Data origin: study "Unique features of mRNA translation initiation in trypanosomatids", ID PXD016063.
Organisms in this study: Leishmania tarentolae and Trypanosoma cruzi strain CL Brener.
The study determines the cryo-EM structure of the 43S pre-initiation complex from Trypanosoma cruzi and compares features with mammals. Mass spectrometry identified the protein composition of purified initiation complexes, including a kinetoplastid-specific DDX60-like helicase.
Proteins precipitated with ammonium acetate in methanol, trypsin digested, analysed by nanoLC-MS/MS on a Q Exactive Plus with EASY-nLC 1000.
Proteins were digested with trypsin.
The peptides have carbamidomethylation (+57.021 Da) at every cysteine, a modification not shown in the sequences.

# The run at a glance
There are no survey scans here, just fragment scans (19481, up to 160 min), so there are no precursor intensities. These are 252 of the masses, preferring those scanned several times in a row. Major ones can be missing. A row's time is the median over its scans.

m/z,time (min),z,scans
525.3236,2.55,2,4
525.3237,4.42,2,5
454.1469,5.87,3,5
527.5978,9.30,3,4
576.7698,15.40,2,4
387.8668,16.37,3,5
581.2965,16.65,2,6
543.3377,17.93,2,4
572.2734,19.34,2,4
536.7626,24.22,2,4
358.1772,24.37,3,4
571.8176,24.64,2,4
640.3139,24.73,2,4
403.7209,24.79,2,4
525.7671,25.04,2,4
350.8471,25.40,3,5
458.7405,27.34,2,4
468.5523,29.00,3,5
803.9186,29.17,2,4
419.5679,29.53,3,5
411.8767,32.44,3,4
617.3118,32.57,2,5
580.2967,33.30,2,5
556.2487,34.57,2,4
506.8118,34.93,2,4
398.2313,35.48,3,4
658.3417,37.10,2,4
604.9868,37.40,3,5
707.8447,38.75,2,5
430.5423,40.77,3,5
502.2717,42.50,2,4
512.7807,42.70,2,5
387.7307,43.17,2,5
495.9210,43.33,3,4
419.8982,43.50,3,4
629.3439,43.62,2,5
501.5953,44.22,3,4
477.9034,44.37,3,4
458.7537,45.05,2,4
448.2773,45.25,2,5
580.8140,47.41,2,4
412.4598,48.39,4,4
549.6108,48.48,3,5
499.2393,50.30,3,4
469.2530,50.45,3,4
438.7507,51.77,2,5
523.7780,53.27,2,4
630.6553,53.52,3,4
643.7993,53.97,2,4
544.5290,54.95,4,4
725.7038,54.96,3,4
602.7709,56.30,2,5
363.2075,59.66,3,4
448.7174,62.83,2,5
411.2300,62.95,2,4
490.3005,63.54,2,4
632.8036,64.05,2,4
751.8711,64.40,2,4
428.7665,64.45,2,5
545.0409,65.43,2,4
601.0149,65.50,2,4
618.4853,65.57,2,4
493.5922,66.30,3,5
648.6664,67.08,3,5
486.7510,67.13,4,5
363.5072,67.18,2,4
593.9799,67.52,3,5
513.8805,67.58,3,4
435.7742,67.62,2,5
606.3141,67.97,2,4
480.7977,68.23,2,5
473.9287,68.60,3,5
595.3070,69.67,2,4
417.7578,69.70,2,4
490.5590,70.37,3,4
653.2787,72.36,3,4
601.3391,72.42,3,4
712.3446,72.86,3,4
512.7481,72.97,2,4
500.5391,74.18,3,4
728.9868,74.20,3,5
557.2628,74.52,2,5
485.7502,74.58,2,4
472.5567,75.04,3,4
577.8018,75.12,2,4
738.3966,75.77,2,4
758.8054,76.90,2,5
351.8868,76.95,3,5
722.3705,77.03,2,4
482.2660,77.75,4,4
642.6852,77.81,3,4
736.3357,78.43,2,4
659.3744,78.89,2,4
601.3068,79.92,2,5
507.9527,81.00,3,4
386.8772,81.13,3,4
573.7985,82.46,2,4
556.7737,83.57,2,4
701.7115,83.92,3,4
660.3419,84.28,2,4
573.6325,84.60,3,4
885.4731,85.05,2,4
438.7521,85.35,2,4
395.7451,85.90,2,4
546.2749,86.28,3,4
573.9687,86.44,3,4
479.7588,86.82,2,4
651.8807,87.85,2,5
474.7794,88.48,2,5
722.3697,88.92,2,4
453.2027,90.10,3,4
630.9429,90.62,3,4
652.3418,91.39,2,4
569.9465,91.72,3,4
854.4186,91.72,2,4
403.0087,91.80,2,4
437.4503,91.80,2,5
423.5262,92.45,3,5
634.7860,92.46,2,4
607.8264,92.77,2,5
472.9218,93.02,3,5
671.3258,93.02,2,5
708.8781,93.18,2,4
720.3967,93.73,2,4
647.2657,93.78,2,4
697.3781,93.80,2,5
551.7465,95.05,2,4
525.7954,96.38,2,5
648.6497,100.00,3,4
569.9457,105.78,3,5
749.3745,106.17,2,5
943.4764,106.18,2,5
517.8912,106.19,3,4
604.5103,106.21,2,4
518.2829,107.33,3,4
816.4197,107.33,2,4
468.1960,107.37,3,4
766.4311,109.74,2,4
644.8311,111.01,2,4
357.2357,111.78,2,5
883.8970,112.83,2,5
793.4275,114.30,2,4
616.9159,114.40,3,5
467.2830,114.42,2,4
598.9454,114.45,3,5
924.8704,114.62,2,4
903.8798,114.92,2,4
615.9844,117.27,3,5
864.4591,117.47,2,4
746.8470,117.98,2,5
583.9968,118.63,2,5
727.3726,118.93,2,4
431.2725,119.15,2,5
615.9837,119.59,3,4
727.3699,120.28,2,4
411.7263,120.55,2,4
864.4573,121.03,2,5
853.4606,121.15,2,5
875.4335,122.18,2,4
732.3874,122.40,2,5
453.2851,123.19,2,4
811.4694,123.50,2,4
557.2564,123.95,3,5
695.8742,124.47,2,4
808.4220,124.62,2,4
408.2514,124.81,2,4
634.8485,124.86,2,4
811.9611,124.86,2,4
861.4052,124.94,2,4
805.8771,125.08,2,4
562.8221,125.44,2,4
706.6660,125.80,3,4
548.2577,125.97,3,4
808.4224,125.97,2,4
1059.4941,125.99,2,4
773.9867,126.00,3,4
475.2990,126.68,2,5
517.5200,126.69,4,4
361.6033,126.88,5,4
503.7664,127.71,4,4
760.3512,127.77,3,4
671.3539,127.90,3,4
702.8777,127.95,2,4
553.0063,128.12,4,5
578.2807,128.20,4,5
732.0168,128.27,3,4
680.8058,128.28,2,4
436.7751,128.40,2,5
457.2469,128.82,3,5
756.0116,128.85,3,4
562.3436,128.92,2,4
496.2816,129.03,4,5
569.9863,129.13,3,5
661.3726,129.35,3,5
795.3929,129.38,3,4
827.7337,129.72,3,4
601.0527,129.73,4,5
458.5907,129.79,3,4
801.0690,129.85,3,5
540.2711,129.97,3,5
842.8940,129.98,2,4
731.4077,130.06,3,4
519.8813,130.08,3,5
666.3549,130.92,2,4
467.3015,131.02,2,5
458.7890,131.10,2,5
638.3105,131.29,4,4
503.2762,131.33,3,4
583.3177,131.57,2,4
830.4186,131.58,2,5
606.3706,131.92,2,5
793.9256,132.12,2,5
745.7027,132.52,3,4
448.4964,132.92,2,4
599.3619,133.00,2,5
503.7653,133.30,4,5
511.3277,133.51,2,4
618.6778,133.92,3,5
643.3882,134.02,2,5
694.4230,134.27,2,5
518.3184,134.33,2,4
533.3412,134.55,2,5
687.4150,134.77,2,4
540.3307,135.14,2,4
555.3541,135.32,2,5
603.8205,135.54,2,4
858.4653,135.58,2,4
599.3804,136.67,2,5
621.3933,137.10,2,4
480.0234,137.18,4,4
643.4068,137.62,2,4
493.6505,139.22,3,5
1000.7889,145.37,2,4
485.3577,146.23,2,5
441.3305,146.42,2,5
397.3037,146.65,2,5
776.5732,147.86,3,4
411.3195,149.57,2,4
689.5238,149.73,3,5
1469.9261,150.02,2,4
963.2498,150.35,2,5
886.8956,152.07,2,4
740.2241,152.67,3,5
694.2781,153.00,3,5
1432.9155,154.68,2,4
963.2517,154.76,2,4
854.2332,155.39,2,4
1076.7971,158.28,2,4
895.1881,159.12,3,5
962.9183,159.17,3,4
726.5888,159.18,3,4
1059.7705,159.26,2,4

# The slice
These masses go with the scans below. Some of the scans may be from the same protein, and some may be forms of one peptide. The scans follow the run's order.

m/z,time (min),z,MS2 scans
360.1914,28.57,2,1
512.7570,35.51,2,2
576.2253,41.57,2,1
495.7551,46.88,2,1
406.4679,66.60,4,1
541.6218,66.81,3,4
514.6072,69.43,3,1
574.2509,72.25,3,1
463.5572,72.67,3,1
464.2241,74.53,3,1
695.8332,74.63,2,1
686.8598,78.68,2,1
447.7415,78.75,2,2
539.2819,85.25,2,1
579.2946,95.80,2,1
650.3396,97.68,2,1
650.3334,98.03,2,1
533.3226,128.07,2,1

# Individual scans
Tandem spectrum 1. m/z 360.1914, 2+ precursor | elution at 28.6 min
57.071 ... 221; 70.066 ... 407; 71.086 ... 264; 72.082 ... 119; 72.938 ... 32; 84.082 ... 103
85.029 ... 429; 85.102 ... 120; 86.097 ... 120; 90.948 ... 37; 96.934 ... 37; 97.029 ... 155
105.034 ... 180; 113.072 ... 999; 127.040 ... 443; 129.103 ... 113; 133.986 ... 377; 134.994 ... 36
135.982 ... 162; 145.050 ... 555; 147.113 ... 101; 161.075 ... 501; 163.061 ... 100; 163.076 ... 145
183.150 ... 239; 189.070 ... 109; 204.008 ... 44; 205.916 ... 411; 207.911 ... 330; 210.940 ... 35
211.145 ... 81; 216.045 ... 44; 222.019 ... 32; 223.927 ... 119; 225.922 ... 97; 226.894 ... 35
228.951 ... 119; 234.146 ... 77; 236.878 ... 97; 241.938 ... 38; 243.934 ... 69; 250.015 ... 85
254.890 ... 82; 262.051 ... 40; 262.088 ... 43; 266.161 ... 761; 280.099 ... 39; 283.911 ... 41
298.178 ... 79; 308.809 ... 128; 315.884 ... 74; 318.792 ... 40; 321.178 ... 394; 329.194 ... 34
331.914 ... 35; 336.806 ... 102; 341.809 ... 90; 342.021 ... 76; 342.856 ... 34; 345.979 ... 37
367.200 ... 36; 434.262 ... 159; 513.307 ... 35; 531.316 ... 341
Fragment annotation: 266.161 (y5++), 161.075 (a2+), 70.066 (imm. P), 321.178 (y3+), 531.316 (y5+), 434.262 (y4+), 86.097 (imm. L/I), 129.103 (y1-H2O+), 189.070 (b2+), 84.082 (imm. K-NH3), 147.113 (y1+), 298.178 (internal PIS), 234.146 (y2+), 513.307 (y5-H2O+)
Top candidate: GMPISSK
Confidence: firm
Source protein: Bms1-type G domain-containing protein (Tc00.1047053508975.20, Q4CV97, Trypanosoma cruzi)

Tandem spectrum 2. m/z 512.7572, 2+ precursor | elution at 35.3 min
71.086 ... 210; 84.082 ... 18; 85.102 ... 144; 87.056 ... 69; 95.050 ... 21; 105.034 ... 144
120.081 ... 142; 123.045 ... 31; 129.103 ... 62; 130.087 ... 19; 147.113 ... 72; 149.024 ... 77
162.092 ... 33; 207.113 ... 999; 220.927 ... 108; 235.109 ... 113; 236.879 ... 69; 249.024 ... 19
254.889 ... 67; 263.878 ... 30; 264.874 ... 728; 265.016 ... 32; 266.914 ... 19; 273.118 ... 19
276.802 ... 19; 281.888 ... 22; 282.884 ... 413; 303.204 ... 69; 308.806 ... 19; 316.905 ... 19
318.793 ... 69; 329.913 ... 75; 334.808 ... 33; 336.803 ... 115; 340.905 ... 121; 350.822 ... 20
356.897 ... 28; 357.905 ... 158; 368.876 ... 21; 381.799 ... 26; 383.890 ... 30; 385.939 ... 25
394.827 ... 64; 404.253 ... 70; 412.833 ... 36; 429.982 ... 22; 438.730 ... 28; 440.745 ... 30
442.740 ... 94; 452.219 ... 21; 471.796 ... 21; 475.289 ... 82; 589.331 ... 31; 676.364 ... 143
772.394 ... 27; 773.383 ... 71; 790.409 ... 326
Fragment annotation: 207.113 (a2+), 790.409 (y8+), 676.364 (y7+), 120.081 (imm. F), 235.109 (b2+), 475.289 (y5+), 147.113 (y1+), 773.383 (y8-NH3+), 404.253 (y4+), 303.204 (y3+), 87.056 (imm. N), 129.103 (y1-H2O+), 589.331 (y6+), 772.394 (y8-H2O+), 130.087 (y1-NH3+), 84.082 (imm. K-NH3)
Top candidate: SFNSNATGVK
Confidence: firm
Source protein: Bms1-type G domain-containing protein (Tc00.1047053508975.20, Q4CV97, Trypanosoma cruzi)

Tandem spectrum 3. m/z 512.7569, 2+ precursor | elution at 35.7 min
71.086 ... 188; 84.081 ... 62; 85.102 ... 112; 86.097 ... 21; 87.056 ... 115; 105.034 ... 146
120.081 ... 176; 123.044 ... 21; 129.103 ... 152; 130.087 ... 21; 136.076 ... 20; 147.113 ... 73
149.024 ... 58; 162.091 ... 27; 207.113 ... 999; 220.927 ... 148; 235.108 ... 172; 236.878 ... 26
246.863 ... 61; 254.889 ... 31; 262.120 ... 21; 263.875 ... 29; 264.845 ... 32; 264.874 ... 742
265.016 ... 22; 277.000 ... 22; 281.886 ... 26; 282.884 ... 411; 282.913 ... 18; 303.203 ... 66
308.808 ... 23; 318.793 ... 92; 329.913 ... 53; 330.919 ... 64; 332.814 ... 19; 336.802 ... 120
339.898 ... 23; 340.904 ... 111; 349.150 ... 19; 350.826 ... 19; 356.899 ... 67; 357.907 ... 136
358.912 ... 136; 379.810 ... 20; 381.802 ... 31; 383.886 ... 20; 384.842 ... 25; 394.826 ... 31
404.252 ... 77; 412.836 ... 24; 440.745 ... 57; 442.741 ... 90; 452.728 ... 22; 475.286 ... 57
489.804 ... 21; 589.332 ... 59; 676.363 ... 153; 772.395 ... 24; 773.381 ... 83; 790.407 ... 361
Same precursor as scan 2 and at about the same time. Shared peaks include scan 2's b2+, y1+, y3+, y4+, y5+, y6+, y7+ and y8+.
Fragment annotation: 207.113 (a2+), 790.407 (y8+), 120.081 (imm. F), 235.108 (b2+), 676.363 (y7+), 129.103 (y1-H2O+), 87.056 (imm. N), 773.381 (y8-NH3+), 404.252 (y4+), 147.113 (y1+), 303.203 (y3+), 84.081 (imm. K-NH3), 589.332 (y6+), 475.286 (y5+), 772.395 (y8-H2O+), 130.087 (y1-NH3+), 349.150 (b3+)
Top candidate: SFNSNATGVK
Confidence: firm
Source protein: Bms1-type G domain-containing protein (Tc00.1047053508975.20, Q4CV97, Trypanosoma cruzi)

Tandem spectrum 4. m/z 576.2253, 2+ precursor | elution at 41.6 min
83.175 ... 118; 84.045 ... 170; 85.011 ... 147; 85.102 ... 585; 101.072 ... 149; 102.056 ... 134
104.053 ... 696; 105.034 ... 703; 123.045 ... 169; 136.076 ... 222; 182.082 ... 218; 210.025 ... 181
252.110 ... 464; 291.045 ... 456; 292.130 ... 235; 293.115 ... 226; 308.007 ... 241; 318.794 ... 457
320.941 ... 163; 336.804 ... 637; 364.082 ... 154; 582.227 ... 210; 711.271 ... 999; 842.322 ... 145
Fragment annotation: 711.271 (b6+), 104.053 (imm. M), 252.110 (b2+), 292.130 (y2-H2O+), 293.115 (y2-NH3+), 136.076 (imm. Y), 182.082 (y1+), 582.227 (b5+), 84.045 (imm. E-H2O), 101.072 (imm. Q), 102.056 (imm. E)
Top candidate: NHSNEEMQY
Confidence: firm
Source protein: Bms1-type G domain-containing protein (Tc00.1047053508975.20, Q4CV97, Trypanosoma cruzi)

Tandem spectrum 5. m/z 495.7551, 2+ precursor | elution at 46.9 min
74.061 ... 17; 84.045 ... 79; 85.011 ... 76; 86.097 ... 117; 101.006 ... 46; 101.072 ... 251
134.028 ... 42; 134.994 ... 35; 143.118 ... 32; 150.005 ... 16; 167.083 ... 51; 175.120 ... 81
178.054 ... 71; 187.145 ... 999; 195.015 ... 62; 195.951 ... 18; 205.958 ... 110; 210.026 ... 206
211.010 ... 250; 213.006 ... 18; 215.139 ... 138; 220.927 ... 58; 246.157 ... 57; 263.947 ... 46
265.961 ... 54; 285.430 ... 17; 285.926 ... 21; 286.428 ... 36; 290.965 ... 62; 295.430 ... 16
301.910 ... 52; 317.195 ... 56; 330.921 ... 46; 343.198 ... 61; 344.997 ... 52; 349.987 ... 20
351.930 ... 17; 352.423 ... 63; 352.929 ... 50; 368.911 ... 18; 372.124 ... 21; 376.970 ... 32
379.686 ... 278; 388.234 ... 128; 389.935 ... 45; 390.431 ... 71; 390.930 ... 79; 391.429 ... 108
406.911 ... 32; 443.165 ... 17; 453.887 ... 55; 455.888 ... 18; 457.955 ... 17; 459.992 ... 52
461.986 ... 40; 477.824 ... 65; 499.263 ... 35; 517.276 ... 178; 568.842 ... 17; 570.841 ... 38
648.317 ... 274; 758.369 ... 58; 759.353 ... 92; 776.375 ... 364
Fragment annotation: 187.145 (a2+), 776.375 (y7+), 379.686 (y7-H2O++), 648.317 (y6+), 101.072 (imm. Q), 517.276 (y5+), 215.139 (b2+), 388.234 (y4+), 86.097 (imm. L/I), 759.353 (y7-NH3+), 175.120 (y1+), 84.045 (imm. E-H2O), 343.198 (b3+), 758.369 (y7-H2O+), 246.157 (y2+), 317.195 (y3+), 499.263 (y5-H2O+), 74.061 (a1+)
Top candidate: TIQMEAAAR
Confidence: firm
Source protein: Large ribosomal subunit protein uL4m (Tc00.1047053504149.130, Q4DUP9, Trypanosoma cruzi)

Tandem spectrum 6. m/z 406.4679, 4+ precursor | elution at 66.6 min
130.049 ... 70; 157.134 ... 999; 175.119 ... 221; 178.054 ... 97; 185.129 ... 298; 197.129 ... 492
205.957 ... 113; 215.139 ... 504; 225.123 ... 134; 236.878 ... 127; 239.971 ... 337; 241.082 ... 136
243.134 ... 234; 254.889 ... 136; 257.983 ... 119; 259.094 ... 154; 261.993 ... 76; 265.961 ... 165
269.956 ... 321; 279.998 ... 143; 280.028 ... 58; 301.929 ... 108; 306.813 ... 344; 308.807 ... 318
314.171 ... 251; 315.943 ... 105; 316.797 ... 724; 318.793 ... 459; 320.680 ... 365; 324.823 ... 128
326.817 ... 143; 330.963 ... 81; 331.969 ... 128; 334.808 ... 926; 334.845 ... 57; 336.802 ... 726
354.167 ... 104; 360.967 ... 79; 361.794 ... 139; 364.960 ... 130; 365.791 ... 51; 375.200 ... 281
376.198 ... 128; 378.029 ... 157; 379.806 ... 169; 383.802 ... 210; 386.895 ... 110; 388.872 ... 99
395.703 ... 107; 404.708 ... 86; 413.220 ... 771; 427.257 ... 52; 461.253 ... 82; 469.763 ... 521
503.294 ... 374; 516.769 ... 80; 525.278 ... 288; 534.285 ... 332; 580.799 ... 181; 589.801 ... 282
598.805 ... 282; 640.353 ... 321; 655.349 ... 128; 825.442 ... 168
Fragment annotation: 157.134 (a2+), 413.220 (y7++), 469.763 (y8++), 215.139 (internal IE-CO), 503.294 (y4+), 320.680 (y5++), 534.285 (y9++), 640.353 (y5+), 185.129 (b2+), 525.278 (y9-H2O++), 589.801 (y10-H2O++), 598.805 (y10++), 375.200 (y3+), 314.171 (b3+), 243.134 (internal IE), 175.119 (y1+), 825.442 (y7+), 259.094 (internal EE), 241.082 (internal EE-H2O), 225.123 (internal IE-H2O), 655.349 (y11++), 376.198 (y6-NH3++), 404.708 (y7-NH3++), 461.253 (y8-NH3++), 427.257 (b4+)
Top candidate: AIELEELGQHKAER
Confidence: fair

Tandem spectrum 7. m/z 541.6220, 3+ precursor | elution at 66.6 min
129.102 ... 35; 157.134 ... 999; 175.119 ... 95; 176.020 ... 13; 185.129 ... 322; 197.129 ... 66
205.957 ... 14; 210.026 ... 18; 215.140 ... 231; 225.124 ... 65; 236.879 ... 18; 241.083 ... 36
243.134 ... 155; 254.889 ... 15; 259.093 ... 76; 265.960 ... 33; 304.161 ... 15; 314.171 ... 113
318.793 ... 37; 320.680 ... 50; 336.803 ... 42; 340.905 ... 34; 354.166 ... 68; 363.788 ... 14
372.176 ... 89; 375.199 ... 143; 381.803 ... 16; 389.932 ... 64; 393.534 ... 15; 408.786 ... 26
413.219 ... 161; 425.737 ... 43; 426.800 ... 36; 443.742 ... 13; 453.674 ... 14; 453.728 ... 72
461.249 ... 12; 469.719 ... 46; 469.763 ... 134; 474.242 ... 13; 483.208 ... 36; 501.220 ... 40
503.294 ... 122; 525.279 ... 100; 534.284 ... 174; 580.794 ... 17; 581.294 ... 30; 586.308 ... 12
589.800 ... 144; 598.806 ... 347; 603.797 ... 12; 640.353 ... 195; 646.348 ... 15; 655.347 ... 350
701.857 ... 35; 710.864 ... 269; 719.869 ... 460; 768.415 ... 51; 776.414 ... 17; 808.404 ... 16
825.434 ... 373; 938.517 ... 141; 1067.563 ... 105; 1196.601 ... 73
Fragment annotation: 157.134 (a2+), 719.869 (y12++), 825.434 (y7+), 655.347 (y11++), 598.806 (y10++), 185.129 (b2+), 710.864 (y12-H2O++), 215.140 (internal IE-CO), 640.353 (y5+), 534.284 (y9++), 413.219 (y7++), 243.134 (internal IE), 589.800 (y10-H2O++), 375.199 (y3+), 938.517 (y8+), 469.763 (y8++), 503.294 (y4+), 314.171 (b3+), 1067.563 (y9+), 525.279 (y9-H2O++), 175.119 (y1+), 372.176 (internal ELE), 259.093 (internal EE), 1196.601 (y10+), 354.166 (internal ELE-H2O), 225.124 (internal IE-H2O), 768.415 (y6+), 320.680 (y5++), 501.220 (internal ELEE), 241.083 (internal EE-H2O), 776.414 (y13++), 808.404 (y7-NH3+), 304.161 (y2+), 646.348 (y11-H2O++), 461.249 (y8-NH3++)
Top candidate: AIELEELGQHKAER
Confidence: fair

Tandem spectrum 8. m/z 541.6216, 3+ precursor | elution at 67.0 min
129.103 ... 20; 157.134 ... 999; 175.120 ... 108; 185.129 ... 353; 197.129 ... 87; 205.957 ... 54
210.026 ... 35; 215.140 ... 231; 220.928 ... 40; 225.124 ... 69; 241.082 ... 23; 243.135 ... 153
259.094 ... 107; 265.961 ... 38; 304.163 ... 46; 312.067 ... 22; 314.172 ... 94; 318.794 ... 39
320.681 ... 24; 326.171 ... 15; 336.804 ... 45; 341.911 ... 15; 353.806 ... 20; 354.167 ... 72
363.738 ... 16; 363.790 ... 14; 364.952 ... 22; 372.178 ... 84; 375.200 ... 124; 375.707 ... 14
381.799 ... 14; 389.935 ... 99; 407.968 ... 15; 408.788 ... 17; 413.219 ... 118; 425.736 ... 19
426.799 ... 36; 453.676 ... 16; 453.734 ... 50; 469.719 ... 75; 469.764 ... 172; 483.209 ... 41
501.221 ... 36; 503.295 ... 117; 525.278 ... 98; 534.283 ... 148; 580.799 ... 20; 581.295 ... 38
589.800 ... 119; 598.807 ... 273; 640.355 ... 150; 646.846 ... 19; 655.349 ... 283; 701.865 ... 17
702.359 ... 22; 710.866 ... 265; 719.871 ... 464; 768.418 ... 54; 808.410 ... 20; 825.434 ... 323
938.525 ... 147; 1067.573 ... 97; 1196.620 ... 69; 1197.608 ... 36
Fragment annotation: 157.134 (a2+), 719.871 (y12++), 185.129 (b2+), 825.434 (y7+), 655.349 (y11++), 598.807 (y10++), 710.866 (y12-H2O++), 215.140 (internal IE-CO), 469.764 (y8++), 243.135 (internal IE), 640.355 (y5+), 534.283 (y9++), 938.525 (y8+), 375.200 (y3+), 589.800 (y10-H2O++), 413.219 (y7++), 503.295 (y4+), 175.120 (y1+), 259.094 (internal EE), 525.278 (y9-H2O++), 1067.573 (y9+), 314.172 (b3+), 372.178 (internal ELE), 354.167 (internal ELE-H2O), 225.124 (internal IE-H2O), 768.418 (y6+), 304.163 (y2+), 501.221 (internal ELEE), 320.681 (y5++), 241.082 (internal EE-H2O), 808.410 (y7-NH3+), 375.707 (y6-H2O++)
Top candidate: AIELEELGQHKAER
Confidence: fair

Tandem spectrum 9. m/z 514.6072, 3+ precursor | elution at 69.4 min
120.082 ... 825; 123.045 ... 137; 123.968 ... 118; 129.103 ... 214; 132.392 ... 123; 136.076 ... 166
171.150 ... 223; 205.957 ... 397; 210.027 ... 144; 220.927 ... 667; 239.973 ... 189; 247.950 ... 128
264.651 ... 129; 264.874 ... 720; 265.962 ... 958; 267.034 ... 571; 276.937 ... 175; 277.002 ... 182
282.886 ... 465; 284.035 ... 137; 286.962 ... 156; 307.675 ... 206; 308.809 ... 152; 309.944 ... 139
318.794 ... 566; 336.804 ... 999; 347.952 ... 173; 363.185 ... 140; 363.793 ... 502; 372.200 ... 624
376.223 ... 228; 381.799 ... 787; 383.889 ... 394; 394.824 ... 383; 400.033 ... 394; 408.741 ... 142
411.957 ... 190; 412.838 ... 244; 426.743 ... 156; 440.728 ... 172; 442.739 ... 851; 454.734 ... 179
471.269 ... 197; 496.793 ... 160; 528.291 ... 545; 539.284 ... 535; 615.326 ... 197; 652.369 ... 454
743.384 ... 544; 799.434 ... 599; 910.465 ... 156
Fragment annotation: 120.082 (imm. F), 372.200 (b3+), 799.434 (y6+), 528.291 (b5+), 743.384 (b7+), 539.284 (y4+), 652.369 (y5+), 376.223 (y3+), 129.103 (y1-H2O+), 615.326 (b6+), 471.269 (b4+), 136.076 (imm. Y), 910.465 (y7-NH3+), 363.185 (b7-H2O++), 264.651 (b5++)
Top candidate: RTNVGSQFLYTQK
Confidence: firm
Source protein: Ribosomal protein L22p/L17e (Tc00.1047053510525.20, Q4D6W7, Trypanosoma cruzi)

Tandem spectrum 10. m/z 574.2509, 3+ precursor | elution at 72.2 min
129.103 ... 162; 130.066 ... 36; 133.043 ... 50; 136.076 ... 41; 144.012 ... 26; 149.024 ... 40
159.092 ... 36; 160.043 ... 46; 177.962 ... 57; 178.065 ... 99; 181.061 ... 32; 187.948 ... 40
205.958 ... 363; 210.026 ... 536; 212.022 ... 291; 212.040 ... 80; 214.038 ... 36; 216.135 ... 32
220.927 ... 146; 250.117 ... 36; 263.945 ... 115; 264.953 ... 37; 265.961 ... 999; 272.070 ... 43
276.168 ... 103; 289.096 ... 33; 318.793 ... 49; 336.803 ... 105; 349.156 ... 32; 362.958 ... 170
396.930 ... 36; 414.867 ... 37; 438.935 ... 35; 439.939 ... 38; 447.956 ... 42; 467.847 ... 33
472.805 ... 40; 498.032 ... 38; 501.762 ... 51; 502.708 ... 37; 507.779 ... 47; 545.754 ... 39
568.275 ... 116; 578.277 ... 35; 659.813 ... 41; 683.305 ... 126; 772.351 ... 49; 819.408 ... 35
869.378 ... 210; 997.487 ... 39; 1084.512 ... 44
Fragment annotation: 869.378 (y6+), 683.305 (y5+), 568.275 (y4+), 276.168 (y2+), 133.043 (a1+), 772.351 (y12-NH3++), 1084.512 (y8+), 272.070 (b2-NH3+), 136.076 (imm. Y), 659.813 (y10++), 997.487 (y7+), 159.092 (imm. W), 578.277 (y9++), 289.096 (b2+)
Top candidate: CQNYASKWDYETR
Confidence: firm
Source protein: Large ribosomal subunit protein uL4m (Tc00.1047053504149.130, Q4DUP9, Trypanosoma cruzi)

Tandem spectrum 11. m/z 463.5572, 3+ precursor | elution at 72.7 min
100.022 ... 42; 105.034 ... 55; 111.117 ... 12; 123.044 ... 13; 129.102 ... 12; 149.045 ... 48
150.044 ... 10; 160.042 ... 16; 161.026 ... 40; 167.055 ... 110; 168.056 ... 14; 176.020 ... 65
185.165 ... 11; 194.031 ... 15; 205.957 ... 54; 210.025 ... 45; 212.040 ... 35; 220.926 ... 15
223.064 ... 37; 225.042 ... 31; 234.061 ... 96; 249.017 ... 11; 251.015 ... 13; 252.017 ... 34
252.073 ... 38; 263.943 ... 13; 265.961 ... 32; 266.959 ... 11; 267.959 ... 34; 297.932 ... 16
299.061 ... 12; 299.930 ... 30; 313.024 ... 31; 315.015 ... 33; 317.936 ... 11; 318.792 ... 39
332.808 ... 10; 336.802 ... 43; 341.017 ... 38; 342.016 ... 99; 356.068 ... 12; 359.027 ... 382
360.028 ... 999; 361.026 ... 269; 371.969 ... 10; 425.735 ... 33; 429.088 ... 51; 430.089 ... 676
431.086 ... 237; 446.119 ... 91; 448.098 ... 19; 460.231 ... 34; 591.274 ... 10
Fragment annotation: 460.231 (y4+), 591.274 (y5+)
Top candidate: KNWPNTGMGMPR
Confidence: tentative
Source protein: Large ribosomal subunit protein uL4m (Tc00.1047053504149.130, Q4DUP9, Trypanosoma cruzi), if the peptide is right

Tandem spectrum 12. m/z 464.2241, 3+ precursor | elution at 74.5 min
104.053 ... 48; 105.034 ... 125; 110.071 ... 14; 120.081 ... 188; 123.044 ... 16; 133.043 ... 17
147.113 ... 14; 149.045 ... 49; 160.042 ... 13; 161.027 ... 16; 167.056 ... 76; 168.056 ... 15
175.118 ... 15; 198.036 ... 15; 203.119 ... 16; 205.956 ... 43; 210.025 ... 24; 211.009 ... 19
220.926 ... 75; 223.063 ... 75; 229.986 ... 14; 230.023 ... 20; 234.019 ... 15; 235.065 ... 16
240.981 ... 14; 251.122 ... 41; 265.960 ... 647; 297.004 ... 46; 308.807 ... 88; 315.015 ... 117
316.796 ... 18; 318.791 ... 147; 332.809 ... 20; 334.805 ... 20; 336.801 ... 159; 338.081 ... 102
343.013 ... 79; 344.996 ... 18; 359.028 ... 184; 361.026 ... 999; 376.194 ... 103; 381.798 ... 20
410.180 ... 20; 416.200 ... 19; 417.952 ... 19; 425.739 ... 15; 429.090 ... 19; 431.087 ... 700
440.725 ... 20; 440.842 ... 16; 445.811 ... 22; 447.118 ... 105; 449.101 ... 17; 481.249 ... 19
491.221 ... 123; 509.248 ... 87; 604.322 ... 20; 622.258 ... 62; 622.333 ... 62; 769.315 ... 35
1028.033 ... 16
Fragment annotation: 120.081 (imm. F), 491.221 (y5+), 376.194 (y4+), 509.248 (b6+), 622.333 (b7+), 622.258 (y6+), 104.053 (imm. M), 410.180 (b5+), 604.322 (b7-H2O+), 481.249 (a6+), 175.118 (y1+), 110.071 (imm. H)
Top candidate: HTGGGVLFMDGGSR
Confidence: firm
Source protein: Large ribosomal subunit protein uL4m (Tc00.1047053504149.130, Q4DUP9, Trypanosoma cruzi)

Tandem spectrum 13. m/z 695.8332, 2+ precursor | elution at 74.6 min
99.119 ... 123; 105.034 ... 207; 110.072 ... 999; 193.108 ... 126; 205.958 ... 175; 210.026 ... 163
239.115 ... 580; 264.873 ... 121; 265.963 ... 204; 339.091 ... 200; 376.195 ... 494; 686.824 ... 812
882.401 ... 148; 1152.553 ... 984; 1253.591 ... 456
Fragment annotation: 110.072 (imm. H), 1152.553 (y12+), 686.824 (parent-H2O++), 239.115 (b2+), 376.195 (y4+), 1253.591 (y13+)
Top candidate: HTGGGVLFMDGGSR
Confidence: good
Source protein: Large ribosomal subunit protein uL4m (Tc00.1047053504149.130, Q4DUP9, Trypanosoma cruzi)

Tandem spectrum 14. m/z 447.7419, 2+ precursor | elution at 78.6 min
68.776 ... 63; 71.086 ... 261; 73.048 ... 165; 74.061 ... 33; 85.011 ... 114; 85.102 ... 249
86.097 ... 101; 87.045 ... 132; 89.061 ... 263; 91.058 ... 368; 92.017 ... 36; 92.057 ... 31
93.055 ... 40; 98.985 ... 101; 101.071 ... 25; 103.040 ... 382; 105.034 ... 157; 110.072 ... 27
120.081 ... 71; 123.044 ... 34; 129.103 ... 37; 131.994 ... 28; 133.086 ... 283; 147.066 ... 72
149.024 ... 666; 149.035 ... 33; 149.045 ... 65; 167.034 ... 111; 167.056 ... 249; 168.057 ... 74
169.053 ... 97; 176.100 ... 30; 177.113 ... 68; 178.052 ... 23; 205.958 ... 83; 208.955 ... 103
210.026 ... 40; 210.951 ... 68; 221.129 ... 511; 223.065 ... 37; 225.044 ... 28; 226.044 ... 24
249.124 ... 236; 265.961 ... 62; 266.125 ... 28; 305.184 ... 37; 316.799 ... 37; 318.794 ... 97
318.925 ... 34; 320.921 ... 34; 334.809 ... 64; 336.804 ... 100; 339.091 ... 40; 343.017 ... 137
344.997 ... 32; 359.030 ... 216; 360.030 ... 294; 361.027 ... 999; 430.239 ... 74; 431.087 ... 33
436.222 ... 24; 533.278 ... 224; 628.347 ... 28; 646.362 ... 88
Fragment annotation: 221.129 (a2+), 249.124 (b2+), 533.278 (y5+), 86.097 (imm. L/I), 646.362 (y6+), 120.081 (imm. F), 129.103 (y1-H2O+), 305.184 (y3+), 74.061 (a1+), 628.347 (y6-H2O+), 436.222 (y4+)
Top candidate: TFLPMGTK
Confidence: firm
Source protein: Bms1-type G domain-containing protein (Tc00.1047053508975.20, Q4CV97, Trypanosoma cruzi)

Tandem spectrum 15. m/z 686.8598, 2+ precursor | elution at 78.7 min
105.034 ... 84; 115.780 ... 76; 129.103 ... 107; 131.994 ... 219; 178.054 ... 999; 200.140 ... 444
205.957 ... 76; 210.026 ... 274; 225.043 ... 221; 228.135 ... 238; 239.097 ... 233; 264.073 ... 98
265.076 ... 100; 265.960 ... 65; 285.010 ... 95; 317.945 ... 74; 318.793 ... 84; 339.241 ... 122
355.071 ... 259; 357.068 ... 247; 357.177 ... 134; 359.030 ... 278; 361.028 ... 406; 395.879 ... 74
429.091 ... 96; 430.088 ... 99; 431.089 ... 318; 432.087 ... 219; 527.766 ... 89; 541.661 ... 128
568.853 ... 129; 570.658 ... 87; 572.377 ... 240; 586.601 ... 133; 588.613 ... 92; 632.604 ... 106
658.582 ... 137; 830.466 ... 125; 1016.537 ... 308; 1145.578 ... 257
Fragment annotation: 200.140 (a2+), 1016.537 (y8+), 1145.578 (y9+), 572.377 (y5+), 228.135 (b2+), 357.177 (b3+), 830.466 (y7+), 339.241 (internal PIK), 129.103 (y1-H2O+)
Top candidate: NLEWEEPIKSK
Confidence: good
Source protein: Bms1-type G domain-containing protein (Tc00.1047053508975.20, Q4CV97, Trypanosoma cruzi)

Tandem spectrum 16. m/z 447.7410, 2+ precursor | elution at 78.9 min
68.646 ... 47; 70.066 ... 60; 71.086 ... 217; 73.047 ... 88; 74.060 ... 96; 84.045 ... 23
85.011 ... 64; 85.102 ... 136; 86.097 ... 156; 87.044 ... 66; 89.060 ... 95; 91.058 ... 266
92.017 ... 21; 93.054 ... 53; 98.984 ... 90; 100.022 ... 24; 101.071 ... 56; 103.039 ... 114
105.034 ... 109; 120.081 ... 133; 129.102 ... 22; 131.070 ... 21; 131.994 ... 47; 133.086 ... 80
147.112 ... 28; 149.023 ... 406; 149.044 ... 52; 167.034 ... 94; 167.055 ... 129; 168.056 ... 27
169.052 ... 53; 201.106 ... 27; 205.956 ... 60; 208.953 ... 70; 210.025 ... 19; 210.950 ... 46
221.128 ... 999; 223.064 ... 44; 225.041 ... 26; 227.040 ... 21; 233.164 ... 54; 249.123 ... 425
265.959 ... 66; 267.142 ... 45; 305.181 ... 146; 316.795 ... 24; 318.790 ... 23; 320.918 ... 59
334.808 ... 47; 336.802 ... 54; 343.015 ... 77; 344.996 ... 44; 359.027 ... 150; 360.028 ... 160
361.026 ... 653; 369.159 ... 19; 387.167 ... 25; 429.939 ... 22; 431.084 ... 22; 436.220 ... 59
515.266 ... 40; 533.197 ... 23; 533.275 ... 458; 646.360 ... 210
The same precursor as scan 14 and at about the same time. Recurring here: scan 14's b2+, y3+, y4+, y5+ and y6+.
Fragment annotation: 221.128 (a2+), 533.275 (y5+), 249.123 (b2+), 646.360 (y6+), 86.097 (imm. L/I), 305.181 (y3+), 120.081 (imm. F), 74.060 (a1+), 70.066 (imm. P), 436.220 (y4+), 267.142 (y5++), 515.266 (y5-H2O+), 147.112 (y1+), 387.167 (internal PMGT), 129.102 (y1-H2O+)
Top candidate: TFLPMGTK
Confidence: firm
Source protein: Bms1-type G domain-containing protein (Tc00.1047053508975.20, Q4CV97, Trypanosoma cruzi)

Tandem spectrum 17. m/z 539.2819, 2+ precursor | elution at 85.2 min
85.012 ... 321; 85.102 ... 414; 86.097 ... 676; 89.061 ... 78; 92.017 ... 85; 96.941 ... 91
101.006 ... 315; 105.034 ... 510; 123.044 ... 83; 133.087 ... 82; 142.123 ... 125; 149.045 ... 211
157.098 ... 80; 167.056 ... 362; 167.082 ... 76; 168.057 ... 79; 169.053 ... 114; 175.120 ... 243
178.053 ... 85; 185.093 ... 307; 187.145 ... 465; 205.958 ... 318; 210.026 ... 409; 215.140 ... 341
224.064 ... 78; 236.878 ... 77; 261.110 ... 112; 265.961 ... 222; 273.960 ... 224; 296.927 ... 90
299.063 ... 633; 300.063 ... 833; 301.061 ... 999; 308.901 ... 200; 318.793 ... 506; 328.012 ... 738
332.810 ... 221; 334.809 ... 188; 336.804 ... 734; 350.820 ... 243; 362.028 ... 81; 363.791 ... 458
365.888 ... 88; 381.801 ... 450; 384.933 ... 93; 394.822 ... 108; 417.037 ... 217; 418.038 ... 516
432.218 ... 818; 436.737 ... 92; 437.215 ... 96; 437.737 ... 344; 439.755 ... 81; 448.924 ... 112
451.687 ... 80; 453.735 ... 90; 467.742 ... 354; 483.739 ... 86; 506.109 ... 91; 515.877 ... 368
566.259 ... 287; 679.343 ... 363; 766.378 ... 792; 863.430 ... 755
Fragment annotation: 432.218 (y7++), 766.378 (y6+), 863.430 (y7+), 86.097 (imm. L/I), 187.145 (a2+), 679.343 (y5+), 215.140 (b2+), 566.259 (y4+), 175.120 (y1+), 437.215 (y3+)
Top candidate: ITPSIEFDR
Confidence: firm
Source protein: Large ribosomal subunit protein uL4m (Tc00.1047053504149.130, Q4DUP9, Trypanosoma cruzi)

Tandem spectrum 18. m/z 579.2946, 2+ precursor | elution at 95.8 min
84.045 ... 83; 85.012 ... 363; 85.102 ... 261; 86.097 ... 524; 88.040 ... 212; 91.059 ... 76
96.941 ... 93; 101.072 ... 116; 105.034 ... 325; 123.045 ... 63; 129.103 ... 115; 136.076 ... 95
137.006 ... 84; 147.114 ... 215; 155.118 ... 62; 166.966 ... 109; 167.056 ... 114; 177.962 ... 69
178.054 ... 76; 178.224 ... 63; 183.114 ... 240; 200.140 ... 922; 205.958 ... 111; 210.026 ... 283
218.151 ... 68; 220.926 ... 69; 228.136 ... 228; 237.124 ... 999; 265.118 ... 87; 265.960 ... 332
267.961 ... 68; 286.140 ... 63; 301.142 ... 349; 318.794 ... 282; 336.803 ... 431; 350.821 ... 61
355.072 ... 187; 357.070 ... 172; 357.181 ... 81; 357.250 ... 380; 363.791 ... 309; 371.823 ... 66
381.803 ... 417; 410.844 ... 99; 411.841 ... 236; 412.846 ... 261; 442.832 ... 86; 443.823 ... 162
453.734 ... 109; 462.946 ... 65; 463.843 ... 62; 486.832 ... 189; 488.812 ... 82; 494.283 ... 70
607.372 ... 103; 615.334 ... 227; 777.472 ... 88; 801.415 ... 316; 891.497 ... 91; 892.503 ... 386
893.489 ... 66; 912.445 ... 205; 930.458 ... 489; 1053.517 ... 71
Compared with scan 15, this peptide measures about 215.13 Da lighter. Recurring here: that scan's b2+ and b3+. Moved by the same mass: scan 15's y5+ to 357.250 (y3+ here), y7+ to 615.334 (y5+ here), y8+ to 801.415 (y6+ here), y9+ to 930.458 (y7+ here).
Fragment annotation: 200.140 (a2+), 86.097 (imm. L/I), 930.458 (y7+), 357.250 (y3+), 801.415 (y6+), 228.136 (b2+), 615.334 (y5+), 147.114 (y1+), 912.445 (y7-H2O+), 129.103 (y1-H2O+), 84.045 (imm. E-H2O), 357.181 (b3+)
Top candidate: NLEWEEPIK
Confidence: firm
Source protein: Bms1-type G domain-containing protein (Tc00.1047053508975.20, Q4CV97, Trypanosoma cruzi)

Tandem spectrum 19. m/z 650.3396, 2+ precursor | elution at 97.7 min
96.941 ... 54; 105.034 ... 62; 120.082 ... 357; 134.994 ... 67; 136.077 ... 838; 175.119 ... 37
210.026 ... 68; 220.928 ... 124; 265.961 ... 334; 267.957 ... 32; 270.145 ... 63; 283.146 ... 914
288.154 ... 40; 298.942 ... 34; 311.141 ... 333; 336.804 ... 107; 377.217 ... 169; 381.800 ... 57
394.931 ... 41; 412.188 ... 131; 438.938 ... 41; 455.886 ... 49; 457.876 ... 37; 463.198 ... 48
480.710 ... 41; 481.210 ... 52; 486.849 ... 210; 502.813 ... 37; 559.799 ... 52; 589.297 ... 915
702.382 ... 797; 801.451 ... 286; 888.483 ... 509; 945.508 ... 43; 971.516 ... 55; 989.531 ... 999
Fragment annotation: 989.531 (y9+), 589.297 (y5+), 283.146 (a2+), 136.077 (imm. Y), 702.382 (y6+), 888.483 (y8+), 120.082 (imm. F), 311.141 (b2+), 801.451 (y7+), 377.217 (y3+), 412.188 (b3+), 971.516 (y9-H2O+), 481.210 (b4-H2O+), 559.799 (y10-H2O++), 175.119 (y1+)
Top candidate: YFTSVLPDTTR
Confidence: good
Source protein: Bms1-type G domain-containing protein (Tc00.1047053508975.20, Q4CV97, Trypanosoma cruzi)

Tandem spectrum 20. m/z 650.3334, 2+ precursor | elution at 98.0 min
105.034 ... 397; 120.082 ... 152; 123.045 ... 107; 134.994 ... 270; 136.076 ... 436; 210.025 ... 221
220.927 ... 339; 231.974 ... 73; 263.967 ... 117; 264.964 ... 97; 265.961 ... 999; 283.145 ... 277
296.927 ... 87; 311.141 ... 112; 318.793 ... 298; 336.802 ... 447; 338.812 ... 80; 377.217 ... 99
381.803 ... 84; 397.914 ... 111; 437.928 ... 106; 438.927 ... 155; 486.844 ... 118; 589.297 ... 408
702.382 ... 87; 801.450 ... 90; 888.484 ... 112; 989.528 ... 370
Same precursor as scan 19 and at about the same time. Recurring here: that scan's b2+, y3+, y5+, y6+, y7+, y8+ and y9+.
Fragment annotation: 136.076 (imm. Y), 589.297 (y5+), 989.528 (y9+), 283.145 (a2+), 120.082 (imm. F), 311.141 (b2+), 888.484 (y8+), 377.217 (y3+), 801.450 (y7+), 702.382 (y6+)
Top candidate: YFTSVLPDTTR
Confidence: firm
Source protein: Bms1-type G domain-containing protein (Tc00.1047053508975.20, Q4CV97, Trypanosoma cruzi)

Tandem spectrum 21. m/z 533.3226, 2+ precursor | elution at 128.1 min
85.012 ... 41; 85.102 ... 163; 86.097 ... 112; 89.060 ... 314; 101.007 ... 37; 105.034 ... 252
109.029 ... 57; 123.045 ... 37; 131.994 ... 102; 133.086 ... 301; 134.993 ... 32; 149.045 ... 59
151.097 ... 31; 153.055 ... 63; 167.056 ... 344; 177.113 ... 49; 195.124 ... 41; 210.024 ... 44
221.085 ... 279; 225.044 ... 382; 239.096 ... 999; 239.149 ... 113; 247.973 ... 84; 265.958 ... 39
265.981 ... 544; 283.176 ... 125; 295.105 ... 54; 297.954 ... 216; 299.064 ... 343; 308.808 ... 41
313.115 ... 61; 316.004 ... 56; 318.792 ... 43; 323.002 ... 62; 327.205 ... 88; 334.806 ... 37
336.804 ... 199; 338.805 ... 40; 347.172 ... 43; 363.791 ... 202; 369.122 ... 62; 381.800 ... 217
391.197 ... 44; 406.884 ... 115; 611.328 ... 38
Fragment annotation: no ion series assigned
Top candidate: no reliable match

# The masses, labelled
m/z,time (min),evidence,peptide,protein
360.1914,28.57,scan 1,GMPISSK,Bms1-type G domain-containing protein (Q4CV97)
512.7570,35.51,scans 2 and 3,SFNSNATGVK,Bms1-type G domain-containing protein (Q4CV97)
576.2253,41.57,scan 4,NHSNEEMQY,Bms1-type G domain-containing protein (Q4CV97)
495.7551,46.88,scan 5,TIQMEAAAR,Large ribosomal subunit protein uL4m (Q4DUP9)
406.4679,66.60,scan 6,AIELEELGQHKAER (uncertain),-
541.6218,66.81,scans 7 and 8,AIELEELGQHKAER (uncertain),-
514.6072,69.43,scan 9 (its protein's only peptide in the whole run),RTNVGSQFLYTQK,Ribosomal protein L22p/L17e (Q4D6W7) (rests on one peptide)
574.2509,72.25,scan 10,CQNYASKWDYETR,Large ribosomal subunit protein uL4m (Q4DUP9)
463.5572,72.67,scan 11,KNWPNTGMGMPR (uncertain),"Large ribosomal subunit protein uL4m (Q4DUP9), if the peptide is right"
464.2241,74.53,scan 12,HTGGGVLFMDGGSR,Large ribosomal subunit protein uL4m (Q4DUP9)
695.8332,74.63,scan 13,HTGGGVLFMDGGSR,Large ribosomal subunit protein uL4m (Q4DUP9)
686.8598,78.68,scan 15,NLEWEEPIKSK,Bms1-type G domain-containing protein (Q4CV97)
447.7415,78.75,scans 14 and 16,TFLPMGTK,Bms1-type G domain-containing protein (Q4CV97)
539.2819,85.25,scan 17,ITPSIEFDR,Large ribosomal subunit protein uL4m (Q4DUP9)
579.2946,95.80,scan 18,NLEWEEPIK,Bms1-type G domain-containing protein (Q4CV97)
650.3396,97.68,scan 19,YFTSVLPDTTR,Bms1-type G domain-containing protein (Q4CV97)
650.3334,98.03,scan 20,YFTSVLPDTTR,Bms1-type G domain-containing protein (Q4CV97)
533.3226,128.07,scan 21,no label,-

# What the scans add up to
- Scans 1, 2, 3, 4, 14, 15, 16, 18, 19 and 20: 7 peptides of Bms1-type G domain-containing protein (Tc00.1047053508975.20, Q4CV97, Trypanosoma cruzi). These scans cover residues 25-42, 233-243, 299-305, 579-589 and 774-782 of its 782 residues.
- Scans 5, 10, 12, 13 and 17: 4 peptides of Large ribosomal subunit protein uL4m (Tc00.1047053504149.130, Q4DUP9, Trypanosoma cruzi). These scans cover residues 155-167, 265-287 and 399-407 of its 459 residues. Scan 11 may belong here too.